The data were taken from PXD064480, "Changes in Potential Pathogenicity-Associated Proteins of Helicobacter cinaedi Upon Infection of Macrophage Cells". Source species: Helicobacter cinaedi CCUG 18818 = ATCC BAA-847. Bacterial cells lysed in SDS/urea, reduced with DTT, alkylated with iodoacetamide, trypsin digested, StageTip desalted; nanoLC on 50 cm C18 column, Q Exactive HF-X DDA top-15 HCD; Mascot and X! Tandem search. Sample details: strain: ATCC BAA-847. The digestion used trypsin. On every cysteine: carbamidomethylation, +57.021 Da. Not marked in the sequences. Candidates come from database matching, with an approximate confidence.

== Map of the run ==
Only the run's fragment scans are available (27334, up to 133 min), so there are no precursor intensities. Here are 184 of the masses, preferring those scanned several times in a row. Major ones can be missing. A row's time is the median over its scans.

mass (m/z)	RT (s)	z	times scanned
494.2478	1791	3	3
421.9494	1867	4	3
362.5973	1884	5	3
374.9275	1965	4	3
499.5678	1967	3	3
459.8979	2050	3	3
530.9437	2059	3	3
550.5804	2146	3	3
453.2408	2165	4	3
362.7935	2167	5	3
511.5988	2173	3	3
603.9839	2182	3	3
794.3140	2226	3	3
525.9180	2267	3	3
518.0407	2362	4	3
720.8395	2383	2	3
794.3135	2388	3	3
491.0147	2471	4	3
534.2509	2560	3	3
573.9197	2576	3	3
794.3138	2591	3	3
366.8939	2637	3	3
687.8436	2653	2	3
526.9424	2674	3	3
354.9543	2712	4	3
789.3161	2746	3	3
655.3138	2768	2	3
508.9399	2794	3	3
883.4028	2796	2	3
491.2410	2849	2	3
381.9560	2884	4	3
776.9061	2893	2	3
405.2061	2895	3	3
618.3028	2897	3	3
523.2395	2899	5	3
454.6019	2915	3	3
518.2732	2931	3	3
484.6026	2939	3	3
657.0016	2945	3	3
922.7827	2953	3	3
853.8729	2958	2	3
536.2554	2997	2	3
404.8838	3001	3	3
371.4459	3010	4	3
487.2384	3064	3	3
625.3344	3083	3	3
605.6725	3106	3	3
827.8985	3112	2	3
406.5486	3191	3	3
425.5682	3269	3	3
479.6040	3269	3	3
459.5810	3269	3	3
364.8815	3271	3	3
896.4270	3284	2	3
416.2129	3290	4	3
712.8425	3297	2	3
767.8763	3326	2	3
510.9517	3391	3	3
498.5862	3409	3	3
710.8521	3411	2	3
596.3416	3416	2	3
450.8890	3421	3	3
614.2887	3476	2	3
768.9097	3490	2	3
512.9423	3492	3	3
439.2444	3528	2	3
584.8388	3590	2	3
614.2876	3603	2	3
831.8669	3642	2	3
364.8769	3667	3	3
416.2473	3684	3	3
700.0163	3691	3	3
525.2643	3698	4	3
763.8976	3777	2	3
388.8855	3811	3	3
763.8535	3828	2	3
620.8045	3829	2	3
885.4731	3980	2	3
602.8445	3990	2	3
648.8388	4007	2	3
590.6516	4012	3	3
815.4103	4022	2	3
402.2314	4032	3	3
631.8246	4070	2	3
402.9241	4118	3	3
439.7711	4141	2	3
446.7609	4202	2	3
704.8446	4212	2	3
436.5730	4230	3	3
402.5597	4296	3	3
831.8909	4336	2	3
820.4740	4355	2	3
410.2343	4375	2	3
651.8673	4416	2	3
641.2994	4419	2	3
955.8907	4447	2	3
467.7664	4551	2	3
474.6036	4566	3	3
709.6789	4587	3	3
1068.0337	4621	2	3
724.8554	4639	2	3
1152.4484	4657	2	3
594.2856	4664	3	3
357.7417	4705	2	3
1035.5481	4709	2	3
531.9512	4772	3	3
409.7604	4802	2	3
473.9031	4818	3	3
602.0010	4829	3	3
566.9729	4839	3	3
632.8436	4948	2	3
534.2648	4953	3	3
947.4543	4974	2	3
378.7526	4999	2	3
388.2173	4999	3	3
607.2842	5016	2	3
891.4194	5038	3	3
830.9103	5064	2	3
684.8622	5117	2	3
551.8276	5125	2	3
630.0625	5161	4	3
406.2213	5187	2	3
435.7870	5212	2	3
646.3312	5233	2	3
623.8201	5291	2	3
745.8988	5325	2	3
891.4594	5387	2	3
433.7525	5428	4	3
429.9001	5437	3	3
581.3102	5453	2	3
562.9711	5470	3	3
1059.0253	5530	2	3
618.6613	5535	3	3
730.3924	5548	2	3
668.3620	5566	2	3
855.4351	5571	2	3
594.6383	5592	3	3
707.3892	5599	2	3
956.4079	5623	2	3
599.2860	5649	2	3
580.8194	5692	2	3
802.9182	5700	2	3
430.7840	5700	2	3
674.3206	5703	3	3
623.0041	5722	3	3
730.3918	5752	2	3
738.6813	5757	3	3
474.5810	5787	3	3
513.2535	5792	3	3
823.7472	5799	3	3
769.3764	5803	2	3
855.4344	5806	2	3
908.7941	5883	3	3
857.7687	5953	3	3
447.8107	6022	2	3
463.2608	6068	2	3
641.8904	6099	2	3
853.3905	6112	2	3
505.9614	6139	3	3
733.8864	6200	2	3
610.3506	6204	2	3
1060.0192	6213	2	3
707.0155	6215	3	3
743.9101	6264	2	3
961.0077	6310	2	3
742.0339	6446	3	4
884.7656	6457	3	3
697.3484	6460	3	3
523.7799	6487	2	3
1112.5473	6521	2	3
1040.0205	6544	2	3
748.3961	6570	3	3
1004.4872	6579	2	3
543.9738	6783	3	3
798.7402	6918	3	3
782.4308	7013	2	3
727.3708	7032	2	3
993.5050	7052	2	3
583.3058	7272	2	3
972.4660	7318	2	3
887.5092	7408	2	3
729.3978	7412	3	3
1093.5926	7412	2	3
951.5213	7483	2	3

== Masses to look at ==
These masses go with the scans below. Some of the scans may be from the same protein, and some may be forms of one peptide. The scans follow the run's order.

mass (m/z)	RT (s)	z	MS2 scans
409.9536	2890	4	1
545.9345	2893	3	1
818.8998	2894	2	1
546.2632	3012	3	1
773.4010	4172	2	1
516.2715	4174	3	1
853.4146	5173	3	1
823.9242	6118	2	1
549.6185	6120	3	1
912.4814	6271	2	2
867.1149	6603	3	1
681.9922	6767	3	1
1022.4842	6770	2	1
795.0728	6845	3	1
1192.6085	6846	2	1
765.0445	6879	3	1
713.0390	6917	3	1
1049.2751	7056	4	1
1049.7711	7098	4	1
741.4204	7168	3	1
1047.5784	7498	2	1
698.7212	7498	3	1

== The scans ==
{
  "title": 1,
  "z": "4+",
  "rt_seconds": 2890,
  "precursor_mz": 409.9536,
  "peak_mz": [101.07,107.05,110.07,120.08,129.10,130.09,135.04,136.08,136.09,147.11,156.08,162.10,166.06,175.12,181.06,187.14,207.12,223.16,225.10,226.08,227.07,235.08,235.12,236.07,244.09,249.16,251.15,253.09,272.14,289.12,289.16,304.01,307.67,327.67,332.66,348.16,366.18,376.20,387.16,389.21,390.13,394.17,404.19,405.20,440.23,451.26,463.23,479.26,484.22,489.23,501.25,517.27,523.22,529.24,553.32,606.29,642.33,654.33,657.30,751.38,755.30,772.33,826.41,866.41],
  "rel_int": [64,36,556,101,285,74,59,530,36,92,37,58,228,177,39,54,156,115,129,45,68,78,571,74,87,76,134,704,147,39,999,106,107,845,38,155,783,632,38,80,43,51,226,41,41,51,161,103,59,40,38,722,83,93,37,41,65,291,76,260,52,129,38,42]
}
Fragment ions: y1 = 175.12 | y2 = 289.16 | y3 = 404.19 | y4 = 517.27 | y5 = 654.33 | y5(2+) = 327.67 | y6 = 751.38 | y6(2+) = 376.20 | y7 = 866.41 | b3 = 366.18 | b4 = 479.26 | b5 = 642.33 | y2-NH3 = 272.14 | y3-NH3 = 387.16 | y8-NH3(2+) = 489.23 | b3-H2O = 348.16 | a4 = 451.26 | prec-H2O(4+) = 405.20 | internal-PH-CO = 207.12 | internal-HL-CO = 223.16 | internal-DH-CO = 225.10 | internal-PH = 235.12 | internal-QD = 244.09 | internal-HL = 251.15 | internal-DH = 253.09 | internal-DPHI = 463.23 | internal-DHLY = 529.24 | imm Q = 101.07 | imm H = 110.07 | imm Y = 136.08
Sequence: IDHLYQDPHIDNR isolated at M+1
Assignment confidence: 0.99

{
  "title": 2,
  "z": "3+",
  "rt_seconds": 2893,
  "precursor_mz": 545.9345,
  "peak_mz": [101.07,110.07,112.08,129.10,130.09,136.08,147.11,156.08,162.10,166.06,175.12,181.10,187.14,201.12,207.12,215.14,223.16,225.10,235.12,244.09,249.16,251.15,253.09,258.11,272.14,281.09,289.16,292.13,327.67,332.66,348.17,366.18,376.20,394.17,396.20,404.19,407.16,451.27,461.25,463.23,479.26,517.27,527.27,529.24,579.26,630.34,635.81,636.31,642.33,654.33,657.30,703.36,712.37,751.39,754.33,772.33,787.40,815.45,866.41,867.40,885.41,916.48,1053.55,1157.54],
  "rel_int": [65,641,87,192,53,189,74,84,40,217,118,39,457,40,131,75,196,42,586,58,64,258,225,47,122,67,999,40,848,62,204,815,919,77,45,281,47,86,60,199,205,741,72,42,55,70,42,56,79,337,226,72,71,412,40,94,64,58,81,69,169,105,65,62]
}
Fragment ions: y1 = 175.12 | y2 = 289.16 | y3 = 404.19 | y4 = 517.27 | y5 = 654.33 | y5(2+) = 327.67 | y6 = 751.39 | y6(2+) = 376.20 | y7 = 866.41 | y9 = 1157.54 | y10(2+) = 635.81 | b3 = 366.18 | b4 = 479.26 | b5 = 642.33 | b7 = 885.41 | y2-NH3 = 272.14 | b3-H2O = 348.17 | b4-H2O = 461.25 | b7-H2O = 867.40 | a2 = 201.12 | a4 = 451.27 | internal-PH-CO = 207.12 | internal-HL-CO = 223.16 | internal-DH-CO = 225.10 | internal-PH = 235.12 | internal-QD = 244.09 | internal-HL = 251.15 | internal-DH = 253.09 | internal-YQ = 292.13 | internal-YQD = 407.16 | internal-DPHI = 463.23 | internal-DHLY = 529.24 | imm Q = 101.07 | imm H = 110.07 | imm Y = 136.08 | y10(2+)+i = 636.31
Sequence: IDHLYQDPHIDNR
Assignment confidence: 0.99

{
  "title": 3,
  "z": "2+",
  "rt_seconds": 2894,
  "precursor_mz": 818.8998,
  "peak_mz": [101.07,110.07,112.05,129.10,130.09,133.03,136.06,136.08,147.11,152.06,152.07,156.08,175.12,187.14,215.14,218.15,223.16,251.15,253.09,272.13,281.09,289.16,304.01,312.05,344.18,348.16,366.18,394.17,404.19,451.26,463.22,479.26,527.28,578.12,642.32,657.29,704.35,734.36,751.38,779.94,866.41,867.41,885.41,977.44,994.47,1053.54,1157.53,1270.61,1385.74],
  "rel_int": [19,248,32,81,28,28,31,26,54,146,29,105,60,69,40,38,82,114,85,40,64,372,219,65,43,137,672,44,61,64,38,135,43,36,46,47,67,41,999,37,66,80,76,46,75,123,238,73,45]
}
Fragment ions: y1 = 175.12 | y2 = 289.16 | y3 = 404.19 | y6 = 751.38 | y7 = 866.41 | y8 = 994.47 | y9 = 1157.53 | y10 = 1270.61 | y11(2+) = 704.35 | b3 = 366.18 | b4 = 479.26 | b5 = 642.32 | b7 = 885.41 | y2-NH3 = 272.13 | y6-NH3 = 734.36 | y8-NH3 = 977.44 | b3-H2O = 348.16 | b7-H2O = 867.41 | a4 = 451.26 | internal-HL-CO = 223.16 | internal-HL = 251.15 | internal-DH = 253.09 | imm Q = 101.07 | imm H = 110.07 | imm Y = 136.08
Sequence: IDHLYQDPHIDNR isolated at M+1
Assignment confidence: 0.99

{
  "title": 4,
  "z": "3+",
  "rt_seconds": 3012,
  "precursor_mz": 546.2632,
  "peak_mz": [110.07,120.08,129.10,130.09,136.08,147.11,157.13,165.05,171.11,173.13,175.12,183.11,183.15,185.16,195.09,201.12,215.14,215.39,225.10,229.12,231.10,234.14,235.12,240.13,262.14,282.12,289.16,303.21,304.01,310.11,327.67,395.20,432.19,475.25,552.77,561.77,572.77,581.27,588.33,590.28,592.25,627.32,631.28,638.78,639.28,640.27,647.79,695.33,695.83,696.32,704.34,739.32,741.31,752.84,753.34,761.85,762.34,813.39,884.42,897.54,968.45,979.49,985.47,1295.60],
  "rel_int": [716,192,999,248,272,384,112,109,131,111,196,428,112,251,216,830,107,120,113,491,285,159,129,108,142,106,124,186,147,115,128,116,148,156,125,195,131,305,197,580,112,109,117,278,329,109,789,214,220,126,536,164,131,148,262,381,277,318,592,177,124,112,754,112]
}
Fragment ions: y1 = 175.12 | y2 = 289.16 | y5(2+) = 327.67 | y11(2+) = 704.34 | y12(2+) = 761.85 | b2 = 229.12 | b4(2+) = 240.13 | y11-H2O(2+) = 695.33 | y11-NH3(2+) = 695.83 | y12-H2O(2+) = 752.84 | b6-NH3 = 753.34 | a2 = 201.12 | imm H = 110.07 | imm Y = 136.08
Sequence: IDHLYQDPHIDNR isolated at M+1
Assignment confidence: 0.60
Runners-up: IDHLYQ[+0.9840]DPHIDNR 0.20

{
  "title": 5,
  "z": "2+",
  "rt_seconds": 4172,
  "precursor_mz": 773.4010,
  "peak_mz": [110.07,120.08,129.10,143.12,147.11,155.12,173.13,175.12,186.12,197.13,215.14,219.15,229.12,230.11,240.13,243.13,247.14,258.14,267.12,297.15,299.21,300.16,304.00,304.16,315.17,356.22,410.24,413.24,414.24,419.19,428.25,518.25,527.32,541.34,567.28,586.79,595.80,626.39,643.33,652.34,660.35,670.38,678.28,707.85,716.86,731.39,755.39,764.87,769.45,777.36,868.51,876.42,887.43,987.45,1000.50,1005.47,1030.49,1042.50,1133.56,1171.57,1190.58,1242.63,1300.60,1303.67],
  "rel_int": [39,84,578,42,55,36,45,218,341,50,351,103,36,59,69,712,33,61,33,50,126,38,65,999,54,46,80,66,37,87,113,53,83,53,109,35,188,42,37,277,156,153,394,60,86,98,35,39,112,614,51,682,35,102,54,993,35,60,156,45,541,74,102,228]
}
Fragment ions: y1 = 175.12 | y2 = 304.16 | y3 = 419.19 | y4 = 518.25 | y5 = 678.28 | y6 = 777.36 | y7 = 876.42 | y8 = 1005.47 | y9 = 1133.56 | y9(2+) = 567.28 | y10 = 1190.58 | y10(2+) = 595.80 | y11 = 1303.67 | y11(2+) = 652.34 | y12(2+) = 716.86 | b2 = 243.13 | b3 = 356.22 | b4 = 413.24 | b5 = 541.34 | b6 = 670.38 | b7 = 769.45 | b8 = 868.51 | b11 = 1242.63 | y10-H2O(2+) = 586.79 | y11-H2O(2+) = 643.33 | y12-H2O(2+) = 707.85 | a2 = 215.14 | internal-GK = 186.12 | internal-EV = 229.12 | internal-KE-H2O = 240.13 | internal-KE = 258.14 | internal-LGK = 299.21 | internal-ELG = 300.16 | internal-GKE = 315.17 | internal-GKEV = 414.24 | internal-ELGK = 428.25
Sequence: LELGKEVVCVDER
Assignment confidence: 0.99

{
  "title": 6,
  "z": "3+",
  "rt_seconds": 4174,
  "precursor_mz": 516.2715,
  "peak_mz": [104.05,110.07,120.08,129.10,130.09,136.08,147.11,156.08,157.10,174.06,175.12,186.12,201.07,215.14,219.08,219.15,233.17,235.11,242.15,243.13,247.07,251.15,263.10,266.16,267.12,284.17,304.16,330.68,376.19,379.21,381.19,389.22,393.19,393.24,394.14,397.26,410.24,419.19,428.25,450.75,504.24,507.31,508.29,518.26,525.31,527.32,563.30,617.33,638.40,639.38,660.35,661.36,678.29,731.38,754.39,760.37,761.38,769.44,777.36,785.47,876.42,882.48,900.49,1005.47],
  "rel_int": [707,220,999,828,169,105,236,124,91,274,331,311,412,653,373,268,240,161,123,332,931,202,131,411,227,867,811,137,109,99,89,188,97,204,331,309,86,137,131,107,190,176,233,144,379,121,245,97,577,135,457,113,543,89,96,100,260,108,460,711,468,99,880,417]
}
Fragment ions: y1 = 175.12 | y2 = 304.16 | y3 = 419.19 | y4 = 518.26 | y5 = 678.29 | y6 = 777.36 | y7 = 876.42 | y8 = 1005.47 | b2 = 243.13 | b7 = 769.44 | a2 = 215.14 | internal-ELGK = 428.25
Sequence: LELGKEVVCVDER isolated at M+1
Assignment confidence: 0.99

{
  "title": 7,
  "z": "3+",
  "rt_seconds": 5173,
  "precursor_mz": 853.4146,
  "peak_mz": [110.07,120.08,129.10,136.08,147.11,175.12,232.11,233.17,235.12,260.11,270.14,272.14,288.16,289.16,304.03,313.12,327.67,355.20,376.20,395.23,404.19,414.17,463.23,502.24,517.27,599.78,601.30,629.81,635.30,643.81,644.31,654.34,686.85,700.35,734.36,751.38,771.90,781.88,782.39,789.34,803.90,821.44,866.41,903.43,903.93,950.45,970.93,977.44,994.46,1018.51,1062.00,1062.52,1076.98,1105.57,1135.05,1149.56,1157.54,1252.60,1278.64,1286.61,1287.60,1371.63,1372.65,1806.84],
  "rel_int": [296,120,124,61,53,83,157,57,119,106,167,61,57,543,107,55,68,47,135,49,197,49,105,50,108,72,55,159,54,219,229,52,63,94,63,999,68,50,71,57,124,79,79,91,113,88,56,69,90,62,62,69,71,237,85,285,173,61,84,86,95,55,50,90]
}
Fragment ions: y1 = 175.12 | y2 = 289.16 | y3 = 404.19 | y4 = 517.27 | y5 = 654.34 | y5(2+) = 327.67 | y6 = 751.38 | y6(2+) = 376.20 | y7 = 866.41 | y8 = 994.46 | y9 = 1157.54 | y18(2+) = 1135.05 | b3 = 288.16 | b10 = 1149.56 | b11 = 1286.61 | b11(2+) = 643.81 | b12(2+) = 700.35 | b13(2+) = 781.88 | b15(2+) = 903.43 | y2-NH3 = 272.14 | y6-NH3 = 734.36 | y8-NH3 = 977.44 | y10-H2O = 1252.60 | b3-H2O = 270.14 | b11-NH3(2+) = 635.30 | internal-PH = 235.12 | internal-DPHI = 463.23 | imm H = 110.07 | imm F = 120.08 | imm Y = 136.08 | b11(2+)+i = 644.31 | b13(2+)+i = 782.39 | b15(2+)+i = 903.93
Sequence: SSLFNTDRIDHLYQDPHIDNR isolated at M+2
Assignment confidence: 0.99

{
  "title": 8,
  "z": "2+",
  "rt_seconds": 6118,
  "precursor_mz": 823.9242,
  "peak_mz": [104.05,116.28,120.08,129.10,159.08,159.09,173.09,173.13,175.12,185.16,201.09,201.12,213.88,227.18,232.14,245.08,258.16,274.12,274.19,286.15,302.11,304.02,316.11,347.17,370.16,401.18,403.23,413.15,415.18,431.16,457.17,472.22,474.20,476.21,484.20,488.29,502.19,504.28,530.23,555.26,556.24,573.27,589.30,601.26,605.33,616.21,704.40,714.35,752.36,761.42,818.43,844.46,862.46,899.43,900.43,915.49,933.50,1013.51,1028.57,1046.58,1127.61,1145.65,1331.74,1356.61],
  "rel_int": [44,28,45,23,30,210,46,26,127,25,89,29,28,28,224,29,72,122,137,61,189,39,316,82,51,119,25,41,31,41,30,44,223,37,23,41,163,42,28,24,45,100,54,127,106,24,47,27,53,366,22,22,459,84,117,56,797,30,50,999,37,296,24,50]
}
Fragment ions: y1 = 175.12 | y2 = 274.19 | y3 = 403.23 | y4 = 504.28 | y5 = 605.33 | y6 = 704.40 | y7 = 761.42 | y8 = 862.46 | y9 = 933.50 | y10 = 1046.58 | y11 = 1145.65 | y12 = 1331.74 | b2 = 201.09 | b3 = 316.11 | b4 = 502.19 | b5 = 601.26 | b6 = 714.35 | y9-H2O = 915.49 | y10-H2O = 1028.57 | a2 = 173.09 | a4 = 474.20 | a5 = 573.27 | internal-TG = 159.08 | internal-VT-CO = 173.13 | internal-VT = 201.12 | internal-ED = 245.08 | internal-WV-CO = 258.16 | internal-DW-CO = 274.12 | internal-WV = 286.15 | internal-DW = 302.11 | internal-DWV = 401.18 | internal-EDW-H2O = 413.15 | internal-EDW = 431.16 | internal-EDWV = 530.23 | imm W = 159.09
Sequence: AEDWVIATGVTTEVR
Assignment confidence: 0.99

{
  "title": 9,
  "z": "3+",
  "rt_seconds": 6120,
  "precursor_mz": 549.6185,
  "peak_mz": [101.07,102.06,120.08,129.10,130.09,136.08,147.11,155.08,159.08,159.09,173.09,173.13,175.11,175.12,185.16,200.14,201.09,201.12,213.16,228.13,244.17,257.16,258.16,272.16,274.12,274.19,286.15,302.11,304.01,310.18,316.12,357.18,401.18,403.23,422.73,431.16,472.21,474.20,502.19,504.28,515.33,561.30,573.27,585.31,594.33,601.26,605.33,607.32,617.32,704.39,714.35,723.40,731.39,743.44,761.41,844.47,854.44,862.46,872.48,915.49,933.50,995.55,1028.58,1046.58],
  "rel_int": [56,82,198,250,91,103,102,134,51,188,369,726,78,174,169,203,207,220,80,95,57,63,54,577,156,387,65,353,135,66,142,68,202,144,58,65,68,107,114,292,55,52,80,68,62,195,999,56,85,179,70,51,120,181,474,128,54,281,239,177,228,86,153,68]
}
The same neutral mass as scan 8, at another charge and at about the same time. Shared peaks include that scan's y3, y4, y5, y6, y7, y8, y9 and y10.
Fragment ions: y1 = 175.12 | y2 = 274.19 | y3 = 403.23 | y4 = 504.28 | y5 = 605.33 | y6 = 704.39 | y7 = 761.41 | y8 = 862.46 | y9 = 933.50 | y10 = 1046.58 | b2 = 201.09 | b3 = 316.12 | b4 = 502.19 | b5 = 601.26 | b6 = 714.35 | y2-NH3 = 257.16 | y8-H2O(2+) = 422.73 | y9-H2O = 915.49 | y10-H2O = 1028.58 | a2 = 173.09 | a4 = 474.20 | a5 = 573.27 | internal-TG = 159.08 | internal-VT-CO = 173.13 | internal-VI-CO = 185.16 | internal-VT = 201.12 | internal-VI = 213.16 | internal-WV-CO = 258.16 | internal-DW-CO = 274.12 | internal-WV = 286.15 | internal-DW = 302.11 | internal-DWV = 401.18 | internal-EDW = 431.16 | imm E = 102.06 | imm W = 159.09
Sequence: AEDWVIATGVTTEVR
Assignment confidence: 0.99

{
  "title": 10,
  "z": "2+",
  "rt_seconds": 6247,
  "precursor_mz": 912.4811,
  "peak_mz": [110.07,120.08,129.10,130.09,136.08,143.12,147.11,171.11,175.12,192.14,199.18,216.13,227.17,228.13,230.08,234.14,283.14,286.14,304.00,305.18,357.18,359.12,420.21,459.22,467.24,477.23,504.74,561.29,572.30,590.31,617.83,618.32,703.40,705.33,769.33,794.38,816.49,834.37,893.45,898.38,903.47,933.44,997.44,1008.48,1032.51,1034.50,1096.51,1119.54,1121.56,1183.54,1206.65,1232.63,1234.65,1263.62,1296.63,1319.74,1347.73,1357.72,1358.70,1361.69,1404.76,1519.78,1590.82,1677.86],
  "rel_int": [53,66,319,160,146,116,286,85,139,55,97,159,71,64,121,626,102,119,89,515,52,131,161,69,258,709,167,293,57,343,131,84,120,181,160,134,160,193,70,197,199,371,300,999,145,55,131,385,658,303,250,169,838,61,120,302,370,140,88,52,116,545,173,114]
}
Fragment ions: y1 = 147.11 | y2 = 234.14 | y3 = 305.18 | y4 = 420.21 | y5 = 477.23 | y6 = 590.31 | y7 = 703.40 | y13 = 1357.72 | b3 = 467.24 | b6 = 794.38 | b7 = 893.45 | b8 = 1008.48 | b8(2+) = 504.74 | b9 = 1121.56 | b9(2+) = 561.29 | b10 = 1234.65 | b10(2+) = 617.83 | b11 = 1347.73 | b12 = 1404.76 | b13 = 1519.78 | b14 = 1590.82 | b15 = 1677.86 | y1-H2O = 129.10 | y1-NH3 = 130.09 | y2-H2O = 216.13 | y5-H2O = 459.22 | y6-H2O = 572.30 | a2 = 283.14 | a10 = 1206.65 | a11 = 1319.74 | prec-H2O(2+) = 903.47 | internal-LL-CO = 199.18 | internal-LL = 227.17 | internal-IGD = 286.14 | internal-IGDA = 357.18 | imm F = 120.08 | imm Y = 136.08
Sequence: YFRPTEVDLLIGDASK
Assignment confidence: 0.99
Probable second peptide in the scan: GINDELSVVEGM[+15.9949]QFDR, 2+, precursor 912.93. Ions: b2 = 171.11 | y1 = 175.12 | y6 = 769.33 | y7 = 898.38 | y8 = 997.44 | y9 = 1096.51 | y10 = 1183.54 | y11 = 1296.63

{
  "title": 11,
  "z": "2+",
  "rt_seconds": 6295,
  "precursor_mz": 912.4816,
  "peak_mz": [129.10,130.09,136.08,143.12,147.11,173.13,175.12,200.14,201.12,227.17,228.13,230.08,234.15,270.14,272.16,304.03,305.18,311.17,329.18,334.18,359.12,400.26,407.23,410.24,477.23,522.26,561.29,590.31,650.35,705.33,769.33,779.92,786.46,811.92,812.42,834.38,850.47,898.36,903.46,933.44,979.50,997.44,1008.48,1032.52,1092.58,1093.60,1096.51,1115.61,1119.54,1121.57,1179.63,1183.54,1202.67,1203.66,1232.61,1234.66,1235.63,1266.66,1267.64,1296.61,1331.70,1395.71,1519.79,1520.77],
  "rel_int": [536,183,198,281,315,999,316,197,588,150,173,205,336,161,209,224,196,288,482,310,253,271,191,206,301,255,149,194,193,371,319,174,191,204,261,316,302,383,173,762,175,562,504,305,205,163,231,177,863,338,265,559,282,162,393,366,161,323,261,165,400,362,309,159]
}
Same precursor as scan 10. Shared peaks include scan 10's b9(2+), b10, b13, y1, y2, y3, y5 and y6.
Fragment ions: y1 = 147.11 | y2 = 234.15 | y3 = 305.18 | y5 = 477.23 | y6 = 590.31 | b8 = 1008.48 | b9 = 1121.57 | b9(2+) = 561.29 | b10 = 1234.66 | b13 = 1519.79 | y1-H2O = 129.10 | y1-NH3 = 130.09 | prec-H2O(2+) = 903.46 | imm Y = 136.08
Sequence: YFRPTEVDLLIGDASK
Assignment confidence: 0.90
Probable second peptide in the scan: SIAGVESSLESLKDM[+15.9949]IK, 2+, precursor 911.98. Ions: b2 = 201.12 | b3 = 272.16 | b4 = 329.18 | y3 = 407.23 | y4 = 522.26 | y5 = 650.35 | y7 = 850.47 | y10 = 1179.63 | y11 = 1266.66 | y12 = 1395.71

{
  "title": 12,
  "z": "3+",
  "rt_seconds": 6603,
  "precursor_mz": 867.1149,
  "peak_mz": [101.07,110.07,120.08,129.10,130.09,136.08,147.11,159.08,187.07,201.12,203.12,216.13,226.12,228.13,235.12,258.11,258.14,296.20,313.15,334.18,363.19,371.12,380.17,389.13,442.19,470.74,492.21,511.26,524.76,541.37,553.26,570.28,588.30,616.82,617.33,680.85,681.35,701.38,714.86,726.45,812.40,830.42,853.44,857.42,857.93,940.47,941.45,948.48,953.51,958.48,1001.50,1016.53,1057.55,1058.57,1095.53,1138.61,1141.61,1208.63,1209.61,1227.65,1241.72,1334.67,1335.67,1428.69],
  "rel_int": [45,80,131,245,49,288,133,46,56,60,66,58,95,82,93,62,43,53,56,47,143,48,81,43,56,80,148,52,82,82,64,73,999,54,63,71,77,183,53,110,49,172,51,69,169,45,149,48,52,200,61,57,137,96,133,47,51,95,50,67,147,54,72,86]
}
Fragment ions: y1 = 147.11 | y3 = 363.19 | y5 = 588.30 | y6 = 701.38 | y7 = 830.42 | y8 = 958.48 | y9 = 1057.55 | y11 = 1227.65 | b2 = 216.13 | b10 = 1095.53 | b11 = 1208.63 | b13 = 1428.69 | b13(2+) = 714.86 | y1-H2O = 129.10 | y1-NH3 = 130.09 | y2-H2O = 258.14 | y5-H2O = 570.28 | y8-H2O = 940.47 | y8-NH3 = 941.45 | y8-H2O(2+) = 470.74 | b9-H2O = 948.48 | internal-AS = 159.08 | internal-PQ = 226.12 | internal-VQ = 228.13 | internal-QE = 258.11 | internal-PQS = 313.15 | internal-LYG = 334.18 | internal-PQSE = 442.19 | imm Q = 101.07 | imm Y = 136.08
Sequence: SKIYQASTSELYGLVQEIPQSEK isolated at M+1
Assignment confidence: 0.99

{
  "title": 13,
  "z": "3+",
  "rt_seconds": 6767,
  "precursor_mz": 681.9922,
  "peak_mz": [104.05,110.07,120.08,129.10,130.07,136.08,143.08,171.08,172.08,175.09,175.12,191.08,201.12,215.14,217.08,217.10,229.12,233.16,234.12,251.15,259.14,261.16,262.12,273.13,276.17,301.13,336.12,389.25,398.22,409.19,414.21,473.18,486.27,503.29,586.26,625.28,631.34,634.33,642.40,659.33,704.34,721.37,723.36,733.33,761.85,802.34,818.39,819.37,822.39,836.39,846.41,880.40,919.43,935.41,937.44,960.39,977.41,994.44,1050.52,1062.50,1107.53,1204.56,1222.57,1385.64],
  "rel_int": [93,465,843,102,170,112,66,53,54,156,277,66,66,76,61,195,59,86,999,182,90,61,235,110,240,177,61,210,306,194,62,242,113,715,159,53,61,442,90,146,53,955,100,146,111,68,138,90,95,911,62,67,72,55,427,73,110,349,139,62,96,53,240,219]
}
Fragment ions: y1 = 175.12 | y2 = 276.17 | y3 = 389.25 | y4 = 503.29 | y5 = 634.33 | y6 = 721.37 | y7 = 836.39 | y8 = 937.44 | y9 = 1050.52 | y11 = 1222.57 | y12 = 1385.64 | y13(2+) = 761.85 | y14(2+) = 818.39 | b2 = 262.12 | b3 = 409.19 | b5 = 659.33 | b6 = 822.39 | b8 = 994.44 | b9 = 1107.53 | y2-NH3 = 259.14 | y4-NH3 = 486.27 | y6-NH3 = 704.34 | y7-NH3 = 819.37 | y8-H2O = 919.43 | y11-H2O = 1204.56 | b8-NH3 = 977.41 | a2 = 234.12 | a5 = 631.34 | internal-DL-CO = 201.12 | internal-LT = 215.14 | internal-TD = 217.08 | internal-DL = 229.12 | internal-FL-CO = 233.16 | internal-LH = 251.15 | internal-FL = 261.16 | internal-HY-CO = 273.13 | internal-HY = 301.13 | internal-YGD = 336.12 | internal-FLH = 398.22 | internal-LHY = 414.21 | internal-HYGD = 473.18 | imm M = 104.05 | imm H = 110.07 | imm F = 120.08 | imm Y = 136.08
Sequence: NFFLHYGDLTDSMNLTR
Assignment confidence: 0.99

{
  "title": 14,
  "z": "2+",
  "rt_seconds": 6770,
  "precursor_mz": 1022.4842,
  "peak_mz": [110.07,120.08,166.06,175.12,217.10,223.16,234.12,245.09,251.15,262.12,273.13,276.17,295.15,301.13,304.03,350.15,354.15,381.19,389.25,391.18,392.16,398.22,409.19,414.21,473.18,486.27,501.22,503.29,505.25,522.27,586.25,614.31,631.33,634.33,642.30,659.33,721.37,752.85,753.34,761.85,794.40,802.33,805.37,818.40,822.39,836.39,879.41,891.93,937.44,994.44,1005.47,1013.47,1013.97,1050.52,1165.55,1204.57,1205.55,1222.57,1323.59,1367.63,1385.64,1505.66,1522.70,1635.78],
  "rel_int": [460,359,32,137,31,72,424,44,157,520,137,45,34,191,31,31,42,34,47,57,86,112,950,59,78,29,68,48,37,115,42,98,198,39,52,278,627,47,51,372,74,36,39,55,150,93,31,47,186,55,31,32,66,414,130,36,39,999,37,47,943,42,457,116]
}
Same neutral mass as scan 13, at another charge and at about the same time. Recurring here: that scan's y6, y7, y8, y9, y11, y12, y13(2+) and y14(2+).
Fragment ions: y1 = 175.12 | y2 = 276.17 | y3 = 389.25 | y4 = 503.29 | y5 = 634.33 | y6 = 721.37 | y7 = 836.39 | y8 = 937.44 | y9 = 1050.52 | y10 = 1165.55 | y11 = 1222.57 | y12 = 1385.64 | y13 = 1522.70 | y13(2+) = 761.85 | y14 = 1635.78 | y14(2+) = 818.40 | y15(2+) = 891.93 | b2 = 262.12 | b3 = 409.19 | b4 = 522.27 | b5 = 659.33 | b6 = 822.39 | b7 = 879.41 | b8 = 994.44 | b11 = 1323.59 | y4-NH3 = 486.27 | y11-H2O = 1204.57 | y11-NH3 = 1205.55 | y12-H2O = 1367.63 | y13-NH3 = 1505.66 | y13-H2O(2+) = 752.85 | y13-NH3(2+) = 753.34 | b2-NH3 = 245.09 | b3-H2O = 391.18 | b3-NH3 = 392.16 | b4-NH3 = 505.25 | b5-NH3 = 642.30 | b6-NH3 = 805.37 | a2 = 234.12 | a3 = 381.19 | a5 = 631.33 | a6 = 794.40 | prec-H2O(2+) = 1013.47 | prec-NH3(2+) = 1013.97 | internal-LH-CO = 223.16 | internal-LH = 251.15 | internal-HY-CO = 273.13 | internal-FF = 295.15 | internal-HY = 301.13 | internal-FLH = 398.22 | internal-LHY = 414.21 | internal-HYGD = 473.18 | imm H = 110.07 | imm F = 120.08
Sequence: NFFLHYGDLTDSMNLTR
Assignment confidence: 0.99

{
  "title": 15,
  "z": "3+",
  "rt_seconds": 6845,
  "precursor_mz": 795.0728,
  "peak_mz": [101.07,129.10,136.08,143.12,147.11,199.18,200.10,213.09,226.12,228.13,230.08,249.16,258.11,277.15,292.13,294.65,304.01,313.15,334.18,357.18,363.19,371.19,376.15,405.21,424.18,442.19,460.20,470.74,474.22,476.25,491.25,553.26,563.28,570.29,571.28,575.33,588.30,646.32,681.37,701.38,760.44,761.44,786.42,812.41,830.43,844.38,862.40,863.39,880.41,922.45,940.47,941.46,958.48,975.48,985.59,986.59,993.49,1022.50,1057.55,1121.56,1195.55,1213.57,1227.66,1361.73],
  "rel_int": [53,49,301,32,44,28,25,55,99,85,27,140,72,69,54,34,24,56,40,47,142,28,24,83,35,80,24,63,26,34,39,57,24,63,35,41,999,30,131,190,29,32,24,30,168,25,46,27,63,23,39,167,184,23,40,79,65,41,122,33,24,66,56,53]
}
Fragment ions: y1 = 147.11 | y3 = 363.19 | y4 = 491.25 | y5 = 588.30 | y5(2+) = 294.65 | y6 = 701.38 | y7 = 830.43 | y8 = 958.48 | y9 = 1057.55 | y11 = 1227.66 | b2 = 277.15 | b3 = 405.21 | b4 = 476.25 | b5 = 563.28 | b8 = 880.41 | b9 = 993.49 | b11 = 1213.57 | y1-H2O = 129.10 | y4-NH3 = 474.22 | y5-H2O = 570.29 | y7-H2O = 812.41 | y8-H2O = 940.47 | y8-NH3 = 941.46 | y8-H2O(2+) = 470.74 | b6-H2O = 646.32 | b8-H2O = 862.40 | b9-H2O = 975.48 | a2 = 249.16 | internal-QA = 200.10 | internal-PQ = 226.12 | internal-VQ = 228.13 | internal-QE = 258.11 | internal-YQ = 292.13 | internal-PQS = 313.15 | internal-LYG = 334.18 | internal-VQE = 357.18 | internal-QEI = 371.19 | internal-PQSE = 442.19 | imm Q = 101.07 | imm Y = 136.08
Sequence: IYQASTSELYGLVQEIPQSEK
Assignment confidence: 0.99

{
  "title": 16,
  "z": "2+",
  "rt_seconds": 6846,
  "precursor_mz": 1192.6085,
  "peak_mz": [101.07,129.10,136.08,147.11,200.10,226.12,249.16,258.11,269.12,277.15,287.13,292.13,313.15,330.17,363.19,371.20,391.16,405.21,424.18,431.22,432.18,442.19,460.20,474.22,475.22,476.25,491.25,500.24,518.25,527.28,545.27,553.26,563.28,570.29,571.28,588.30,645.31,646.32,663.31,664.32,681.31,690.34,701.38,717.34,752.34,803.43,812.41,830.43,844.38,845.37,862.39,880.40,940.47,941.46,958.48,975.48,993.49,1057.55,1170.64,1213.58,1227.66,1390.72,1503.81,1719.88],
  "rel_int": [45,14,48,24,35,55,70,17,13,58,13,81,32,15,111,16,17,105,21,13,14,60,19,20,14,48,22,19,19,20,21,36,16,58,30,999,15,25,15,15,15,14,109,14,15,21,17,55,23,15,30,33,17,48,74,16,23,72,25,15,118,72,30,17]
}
Fragment ions: y1 = 147.11 | y3 = 363.19 | y4 = 491.25 | y5 = 588.30 | y6 = 701.38 | y7 = 830.43 | y8 = 958.48 | y9 = 1057.55 | y10 = 1170.64 | y11 = 1227.66 | y12 = 1390.72 | y13 = 1503.81 | y15 = 1719.88 | b2 = 277.15 | b3 = 405.21 | b4 = 476.25 | b5 = 563.28 | b8 = 880.40 | b9 = 993.49 | b11 = 1213.58 | y1-H2O = 129.10 | y5-H2O = 570.29 | y7-H2O = 812.41 | y8-H2O = 940.47 | y8-NH3 = 941.46 | b5-H2O = 545.27 | b6-H2O = 646.32 | b8-H2O = 862.39 | b9-H2O = 975.48 | a2 = 249.16 | internal-QA = 200.10 | internal-PQ = 226.12 | internal-QE = 258.11 | internal-QAS-H2O = 269.12 | internal-QAS = 287.13 | internal-YQ = 292.13 | internal-PQS = 313.15 | internal-SEL = 330.17 | internal-PQSE = 442.19 | imm Q = 101.07 | imm Y = 136.08
Sequence: IYQASTSELYGLVQEIPQSEK isolated at M+1
Assignment confidence: 0.99

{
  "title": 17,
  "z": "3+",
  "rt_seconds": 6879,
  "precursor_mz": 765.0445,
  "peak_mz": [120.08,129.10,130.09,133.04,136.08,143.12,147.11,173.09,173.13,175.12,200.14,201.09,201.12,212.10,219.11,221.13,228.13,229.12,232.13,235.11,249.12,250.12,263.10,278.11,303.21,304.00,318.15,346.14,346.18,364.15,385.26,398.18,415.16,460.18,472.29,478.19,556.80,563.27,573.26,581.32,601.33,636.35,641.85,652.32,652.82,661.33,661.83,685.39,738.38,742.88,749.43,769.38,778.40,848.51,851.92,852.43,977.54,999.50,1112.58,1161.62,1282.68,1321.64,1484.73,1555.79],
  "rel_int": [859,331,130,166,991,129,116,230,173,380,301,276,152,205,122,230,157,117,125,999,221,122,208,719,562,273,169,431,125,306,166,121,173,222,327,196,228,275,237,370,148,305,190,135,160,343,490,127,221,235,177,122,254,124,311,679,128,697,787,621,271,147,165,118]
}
Fragment ions: y1 = 175.12 | y3 = 385.26 | y4 = 472.29 | y5 = 601.33 | y6 = 738.38 | y7 = 852.43 | y8 = 999.50 | y9 = 1112.58 | y9(2+) = 556.80 | y11 = 1282.68 | y11(2+) = 641.85 | y13 = 1484.73 | y13(2+) = 742.88 | y14 = 1555.79 | y14(2+) = 778.40 | y15(2+) = 851.92 | b2 = 201.09 | b3 = 364.15 | b4 = 478.19 | y4-NH3(2+) = 228.13 | y14-H2O(2+) = 769.38 | b3-H2O = 346.14 | b4-H2O = 460.18 | b5-H2O = 573.26 | a2 = 173.09 | internal-FA = 219.11 | internal-AY = 235.11 | internal-YN = 278.11 | imm F = 120.08 | imm Y = 136.08
Sequence: EAYNIFASN[+0.9840]GILFNHESPIR
Assignment confidence: 0.98

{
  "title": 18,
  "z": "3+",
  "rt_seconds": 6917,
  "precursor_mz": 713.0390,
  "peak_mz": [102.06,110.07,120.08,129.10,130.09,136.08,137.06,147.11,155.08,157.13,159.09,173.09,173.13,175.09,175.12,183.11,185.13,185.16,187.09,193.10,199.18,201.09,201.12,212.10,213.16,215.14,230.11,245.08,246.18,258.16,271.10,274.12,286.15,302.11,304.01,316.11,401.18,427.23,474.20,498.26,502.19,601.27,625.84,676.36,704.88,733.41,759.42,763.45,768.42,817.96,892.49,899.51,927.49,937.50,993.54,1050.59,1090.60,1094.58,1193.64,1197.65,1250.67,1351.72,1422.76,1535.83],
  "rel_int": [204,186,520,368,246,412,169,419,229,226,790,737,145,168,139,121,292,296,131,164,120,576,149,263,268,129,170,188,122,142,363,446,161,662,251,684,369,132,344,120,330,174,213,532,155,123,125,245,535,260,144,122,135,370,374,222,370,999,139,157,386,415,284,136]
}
Fragment ions: y1 = 147.11 | y2 = 246.18 | y6 = 763.45 | y7 = 892.49 | y8 = 993.54 | y9 = 1094.58 | y10 = 1193.64 | y11 = 1250.67 | y11(2+) = 625.84 | y12 = 1351.72 | y12(2+) = 676.36 | y13 = 1422.76 | y14 = 1535.83 | y14(2+) = 768.42 | y15(2+) = 817.96 | b2 = 201.09 | b3 = 316.11 | b4 = 502.19 | b5 = 601.27 | y1-H2O = 129.10 | y1-NH3 = 130.09 | y14-H2O(2+) = 759.42 | a2 = 173.09 | a4 = 474.20 | internal-IA-CO = 157.13 | internal-VT-CO = 173.13 | internal-VT-H2O = 183.11 | internal-IA = 185.13 | internal-VI-CO = 185.16 | internal-VT = 201.12 | internal-ATG-H2O = 212.10 | internal-VI = 213.16 | internal-ATG = 230.11 | internal-ED = 245.08 | internal-WV-CO = 258.16 | internal-DW-CO = 274.12 | internal-WV = 286.15 | internal-DW = 302.11 | internal-DWV = 401.18 | imm E = 102.06 | imm F = 120.08 | imm W = 159.09
Sequence: AEDWVIATGVTTEVRDFVK isolated at M+1
Assignment confidence: 0.99

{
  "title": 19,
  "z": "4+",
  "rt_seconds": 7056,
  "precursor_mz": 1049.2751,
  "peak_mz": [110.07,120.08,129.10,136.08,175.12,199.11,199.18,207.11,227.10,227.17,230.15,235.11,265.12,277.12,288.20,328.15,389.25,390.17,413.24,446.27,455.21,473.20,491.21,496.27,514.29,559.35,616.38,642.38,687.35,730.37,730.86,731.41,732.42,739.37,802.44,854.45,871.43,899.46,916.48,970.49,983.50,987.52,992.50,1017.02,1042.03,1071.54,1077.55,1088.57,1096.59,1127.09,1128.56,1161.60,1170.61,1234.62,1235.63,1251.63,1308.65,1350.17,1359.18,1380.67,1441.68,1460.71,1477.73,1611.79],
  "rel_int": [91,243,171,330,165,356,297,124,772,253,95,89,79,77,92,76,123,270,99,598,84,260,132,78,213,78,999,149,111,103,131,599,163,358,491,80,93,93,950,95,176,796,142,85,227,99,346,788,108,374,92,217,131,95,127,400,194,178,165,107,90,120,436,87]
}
Fragment ions: y1 = 175.12 | y2 = 288.20 | y3 = 389.25 | y4 = 446.27 | y5 = 559.35 | y6 = 616.38 | y7 = 731.41 | y8 = 802.44 | y9 = 916.48 | y10 = 987.52 | y11 = 1088.57 | y12 = 1251.63 | y13 = 1380.67 | y14 = 1477.73 | y14(2+) = 739.37 | b2 = 227.17 | b4 = 413.24 | b5 = 514.29 | b6 = 642.38 | b9 = 983.50 | b10 = 1096.59 | b12(2+) = 687.35 | b18(2+) = 992.50 | b19(2+) = 1042.03 | b20(2+) = 1077.55 | b21(2+) = 1127.09 | b22(2+) = 1170.61 | b24(2+) = 1308.65 | b25(2+) = 1359.18 | y9-NH3 = 899.46 | y10-NH3 = 970.49 | y11-NH3 = 1071.54 | y12-NH3 = 1234.62 | y14-NH3 = 1460.71 | y14-H2O(2+) = 730.37 | y14-NH3(2+) = 730.86 | b5-H2O = 496.27 | b22-H2O(2+) = 1161.60 | b23-NH3(2+) = 1235.63 | b25-H2O(2+) = 1350.17 | a2 = 199.18 | internal-TP = 199.11 | internal-SF-CO = 207.11 | internal-PE = 227.10 | internal-TK = 230.15 | internal-SF = 235.11 | internal-YT = 265.12 | internal-FE = 277.12 | internal-ETP = 328.15 | internal-PEY = 390.17 | internal-PDEI = 455.21 | internal-TPEY = 491.21 | imm H = 110.07 | imm F = 120.08 | imm Y = 136.08
Sequence: IIADTKPDEIYNLAAMSHVAVSFETPEYTANADGIGTLR
Assignment confidence: 0.99

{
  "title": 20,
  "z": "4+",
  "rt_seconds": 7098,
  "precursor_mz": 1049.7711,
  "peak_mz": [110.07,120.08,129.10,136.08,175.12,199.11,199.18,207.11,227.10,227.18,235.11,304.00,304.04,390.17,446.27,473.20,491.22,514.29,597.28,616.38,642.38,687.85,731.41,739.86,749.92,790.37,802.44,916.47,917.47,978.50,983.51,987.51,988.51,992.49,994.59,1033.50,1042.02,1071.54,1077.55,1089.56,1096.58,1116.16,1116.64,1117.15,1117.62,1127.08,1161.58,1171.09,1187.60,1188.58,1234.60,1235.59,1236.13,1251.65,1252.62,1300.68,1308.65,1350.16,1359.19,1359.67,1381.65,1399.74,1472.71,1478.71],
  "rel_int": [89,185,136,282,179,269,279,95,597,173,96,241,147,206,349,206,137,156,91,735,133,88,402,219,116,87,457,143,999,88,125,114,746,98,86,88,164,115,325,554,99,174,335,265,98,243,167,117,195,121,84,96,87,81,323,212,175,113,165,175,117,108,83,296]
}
Fragment ions: y1 = 175.12 | y4 = 446.27 | y6 = 616.38 | y7 = 731.41 | y8 = 802.44 | y9 = 917.47 | y10 = 988.51 | y11 = 1089.56 | y12 = 1252.62 | y13 = 1381.65 | y14 = 1478.71 | y14(2+) = 739.86 | y15(2+) = 790.37 | y30(3+) = 1071.54 | b2 = 227.18 | b5 = 514.29 | b6 = 642.38 | b9 = 983.51 | b10 = 1096.58 | b18(2+) = 992.49 | b19(2+) = 1042.02 | b20(2+) = 1077.55 | b21(2+) = 1127.08 | b24(2+) = 1308.65 | b25(2+) = 1359.19 | y12-H2O = 1234.60 | y12-NH3 = 1235.59 | b22-H2O(2+) = 1161.58 | b25-H2O(2+) = 1350.16 | a2 = 199.18 | internal-TP = 199.11 | internal-SF-CO = 207.11 | internal-PE = 227.10 | internal-SF = 235.11 | internal-PEY = 390.17 | internal-TPEY = 491.22 | imm H = 110.07 | imm F = 120.08 | imm Y = 136.08
Sequence: IIADTKPDEIYNLAAMSHVAVSFETPEYTAN[+0.9840]ADGIGTLR isolated at M+1
Assignment confidence: 0.90

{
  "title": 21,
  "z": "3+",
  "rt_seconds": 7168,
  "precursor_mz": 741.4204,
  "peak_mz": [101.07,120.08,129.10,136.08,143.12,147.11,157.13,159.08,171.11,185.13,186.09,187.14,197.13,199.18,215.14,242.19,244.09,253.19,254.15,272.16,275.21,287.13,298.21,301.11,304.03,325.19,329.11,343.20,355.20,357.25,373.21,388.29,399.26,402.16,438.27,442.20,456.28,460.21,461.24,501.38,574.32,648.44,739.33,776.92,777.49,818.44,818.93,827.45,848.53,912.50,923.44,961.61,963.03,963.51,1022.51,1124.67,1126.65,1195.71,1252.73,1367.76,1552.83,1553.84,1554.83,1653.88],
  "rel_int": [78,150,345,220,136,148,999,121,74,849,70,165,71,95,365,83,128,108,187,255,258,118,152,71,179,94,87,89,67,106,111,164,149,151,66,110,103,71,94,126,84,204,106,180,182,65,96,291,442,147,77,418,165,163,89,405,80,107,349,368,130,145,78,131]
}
Fragment ions: y1 = 147.11 | y2 = 275.21 | y3 = 388.29 | y4 = 501.38 | y5 = 648.44 | y6 = 777.49 | y7 = 848.53 | y8 = 961.61 | y9 = 1124.67 | y10 = 1195.71 | y11 = 1252.73 | y12 = 1367.76 | y14 = 1552.83 | y14(2+) = 776.92 | y15 = 1653.88 | y15(2+) = 827.45 | y17(2+) = 912.50 | y18(2+) = 963.03 | b2 = 185.13 | b3 = 298.21 | b4 = 399.26 | b5 = 456.28 | y1-H2O = 129.10 | y15-H2O(2+) = 818.44 | y15-NH3(2+) = 818.93 | b5-H2O = 438.27 | a2 = 157.13 | internal-GI-CO = 143.12 | internal-TG = 159.08 | internal-GI = 171.11 | internal-GQ = 186.09 | internal-IT-CO = 187.14 | internal-IT-H2O = 197.13 | internal-IT = 215.14 | internal-LK = 242.19 | internal-QD = 244.09 | internal-ITG-H2O = 254.15 | internal-ITG = 272.16 | internal-TGQ = 287.13 | internal-GQD = 301.11 | internal-TGIT = 373.21 | internal-TGQD = 402.16 | internal-LAEF = 461.24 | imm Q = 101.07 | imm F = 120.08 | imm Y = 136.08
Sequence: ALITGITGQDGAYLAEFLLKK
Assignment confidence: 0.99

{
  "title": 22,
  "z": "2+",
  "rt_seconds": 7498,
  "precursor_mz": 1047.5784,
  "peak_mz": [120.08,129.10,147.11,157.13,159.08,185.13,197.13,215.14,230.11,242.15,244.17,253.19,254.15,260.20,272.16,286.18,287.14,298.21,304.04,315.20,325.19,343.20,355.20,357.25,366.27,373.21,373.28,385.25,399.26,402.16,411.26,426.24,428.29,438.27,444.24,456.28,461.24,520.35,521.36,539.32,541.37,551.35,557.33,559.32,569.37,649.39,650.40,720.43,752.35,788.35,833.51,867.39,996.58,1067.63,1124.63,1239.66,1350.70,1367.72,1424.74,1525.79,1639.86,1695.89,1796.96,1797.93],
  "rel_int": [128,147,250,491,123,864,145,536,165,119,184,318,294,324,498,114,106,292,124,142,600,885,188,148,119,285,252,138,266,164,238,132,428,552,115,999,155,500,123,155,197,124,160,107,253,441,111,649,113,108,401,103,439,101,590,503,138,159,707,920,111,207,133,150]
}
Against scan 21, the neutral mass is about 128.10 Da lighter. Shared peaks include that scan's b2, b3, b4, b5 and y1. Moved by the same mass: that scan's y3 to 260.20 (y2 here), y4 to 373.28 (y3 here), y5 to 520.35 (y4 here), y6 to 649.39 (y5 here), y7 to 720.43 (y6 here).
Fragment ions: y1 = 147.11 | y2 = 260.20 | y3 = 373.28 | y4 = 520.35 | y5 = 649.39 | y6 = 720.43 | y7 = 833.51 | y8 = 996.58 | y10 = 1124.63 | y11 = 1239.66 | y12 = 1367.72 | y13 = 1424.74 | y14 = 1525.79 | y16 = 1695.89 | b2 = 185.13 | b3 = 298.21 | b4 = 399.26 | b5 = 456.28 | b6 = 569.37 | y1-H2O = 129.10 | y12-NH3 = 1350.70 | b5-H2O = 438.27 | b6-H2O = 551.35 | a2 = 157.13 | a5 = 428.29 | a6 = 541.37 | internal-TG = 159.08 | internal-IT-H2O = 197.13 | internal-IT = 215.14 | internal-ITG-H2O = 254.15 | internal-ITG = 272.16 | internal-TGQ = 287.14 | internal-TGIT = 373.21 | internal-LITG = 385.25 | internal-TGQD = 402.16 | internal-LAEF = 461.24 | imm F = 120.08
Sequence: ALITGITGQDGAYLAEFLLK
Assignment confidence: 0.99

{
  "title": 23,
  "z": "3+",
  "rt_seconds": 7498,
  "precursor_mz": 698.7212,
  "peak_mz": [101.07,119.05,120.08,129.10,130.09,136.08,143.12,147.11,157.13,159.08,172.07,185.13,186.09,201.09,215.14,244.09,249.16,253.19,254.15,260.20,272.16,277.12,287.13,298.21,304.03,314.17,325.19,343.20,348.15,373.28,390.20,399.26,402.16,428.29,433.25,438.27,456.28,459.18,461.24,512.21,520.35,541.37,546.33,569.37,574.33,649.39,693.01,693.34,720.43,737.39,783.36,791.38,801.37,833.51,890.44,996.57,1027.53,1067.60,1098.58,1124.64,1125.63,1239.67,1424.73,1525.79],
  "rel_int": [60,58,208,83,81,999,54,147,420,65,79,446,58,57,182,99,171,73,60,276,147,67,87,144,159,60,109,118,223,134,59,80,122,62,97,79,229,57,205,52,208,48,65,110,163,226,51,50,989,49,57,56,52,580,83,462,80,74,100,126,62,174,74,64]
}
Same neutral mass as scan 22, in a different charge state and at about the same time. Recurring here: that scan's y5, y6, y7, y8, y10, y11, y13 and y14.
Fragment ions: y1 = 147.11 | y2 = 260.20 | y3 = 373.28 | y4 = 520.35 | y5 = 649.39 | y6 = 720.43 | y7 = 833.51 | y8 = 996.57 | y9 = 1067.60 | y10 = 1124.64 | y11 = 1239.67 | y13 = 1424.73 | y14 = 1525.79 | b2 = 185.13 | b3 = 298.21 | b4 = 399.26 | b5 = 456.28 | b6 = 569.37 | b11 = 1027.53 | b12 = 1098.58 | y1-H2O = 129.10 | y1-NH3 = 130.09 | b5-H2O = 438.27 | a2 = 157.13 | a5 = 428.29 | a6 = 541.37 | internal-TG = 159.08 | internal-GQ = 186.09 | internal-AE = 201.09 | internal-IT = 215.14 | internal-QD = 244.09 | internal-ITG-H2O = 254.15 | internal-ITG = 272.16 | internal-EF = 277.12 | internal-TGQ = 287.13 | internal-LAE = 314.17 | internal-AEF = 348.15 | internal-EFL = 390.20 | internal-TGQD = 402.16 | internal-LAEF = 461.24 | imm Q = 101.07 | imm F = 120.08 | imm Y = 136.08
Sequence: ALITGITGQDGAYLAEFLLK
Assignment confidence: 0.99

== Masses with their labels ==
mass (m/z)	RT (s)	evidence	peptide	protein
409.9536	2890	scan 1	IDHLYQDPHIDNR isolated at M+1	gmd
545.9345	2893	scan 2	IDHLYQDPHIDNR	gmd
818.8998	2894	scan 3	IDHLYQDPHIDNR isolated at M+1	gmd
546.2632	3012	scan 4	IDHLYQDPHIDNR isolated at M+1 (uncertain)	gmd, if the peptide is right
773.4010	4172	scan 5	LELGKEVVCVDER	gmd
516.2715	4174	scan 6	LELGKEVVCVDER isolated at M+1	gmd
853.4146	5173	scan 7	SSLFNTDRIDHLYQDPHIDNR isolated at M+2	gmd
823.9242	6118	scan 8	AEDWVIATGVTTEVR	gmd
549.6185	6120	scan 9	AEDWVIATGVTTEVR	gmd
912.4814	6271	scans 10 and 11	YFRPTEVDLLIGDASK	gmd
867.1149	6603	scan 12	SKIYQASTSELYGLVQEIPQSEK isolated at M+1	gmd
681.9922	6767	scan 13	NFFLHYGDLTDSMNLTR	gmd
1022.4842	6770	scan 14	NFFLHYGDLTDSMNLTR	gmd
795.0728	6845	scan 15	IYQASTSELYGLVQEIPQSEK	gmd
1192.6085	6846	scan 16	IYQASTSELYGLVQEIPQSEK isolated at M+1	gmd
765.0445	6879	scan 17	EAYNIFASN[+0.9840]GILFNHESPIR	gmd
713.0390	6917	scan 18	AEDWVIATGVTTEVRDFVK isolated at M+1	gmd
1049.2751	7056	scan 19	IIADTKPDEIYNLAAMSHVAVSFETPEYTANADGIGTLR	gmd
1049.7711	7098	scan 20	IIADTKPDEIYNLAAMSHVAVSFETPEYTAN[+0.9840]ADGIGTLR isolated at M+1	gmd
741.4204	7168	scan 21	ALITGITGQDGAYLAEFLLKK	gmd
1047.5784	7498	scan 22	ALITGITGQDGAYLAEFLLK	gmd
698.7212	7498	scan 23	ALITGITGQDGAYLAEFLLK	gmd

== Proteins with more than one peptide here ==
- Scans 1, 2, 3, 5, 6, 7, 8, 9, 10, 11, 12, 13, 14, 15, 16, 17, 18, 19, 20, 21, 22 and 23: 13 peptides of GDP-mannose 4,6-dehydratase (gmd, A0AAI8MMV8). These scans cover residues 4-24, 35-111, 125-147, 172-191, 245-263 and 295-323 of its 369 residues. Scan 4 may belong here too.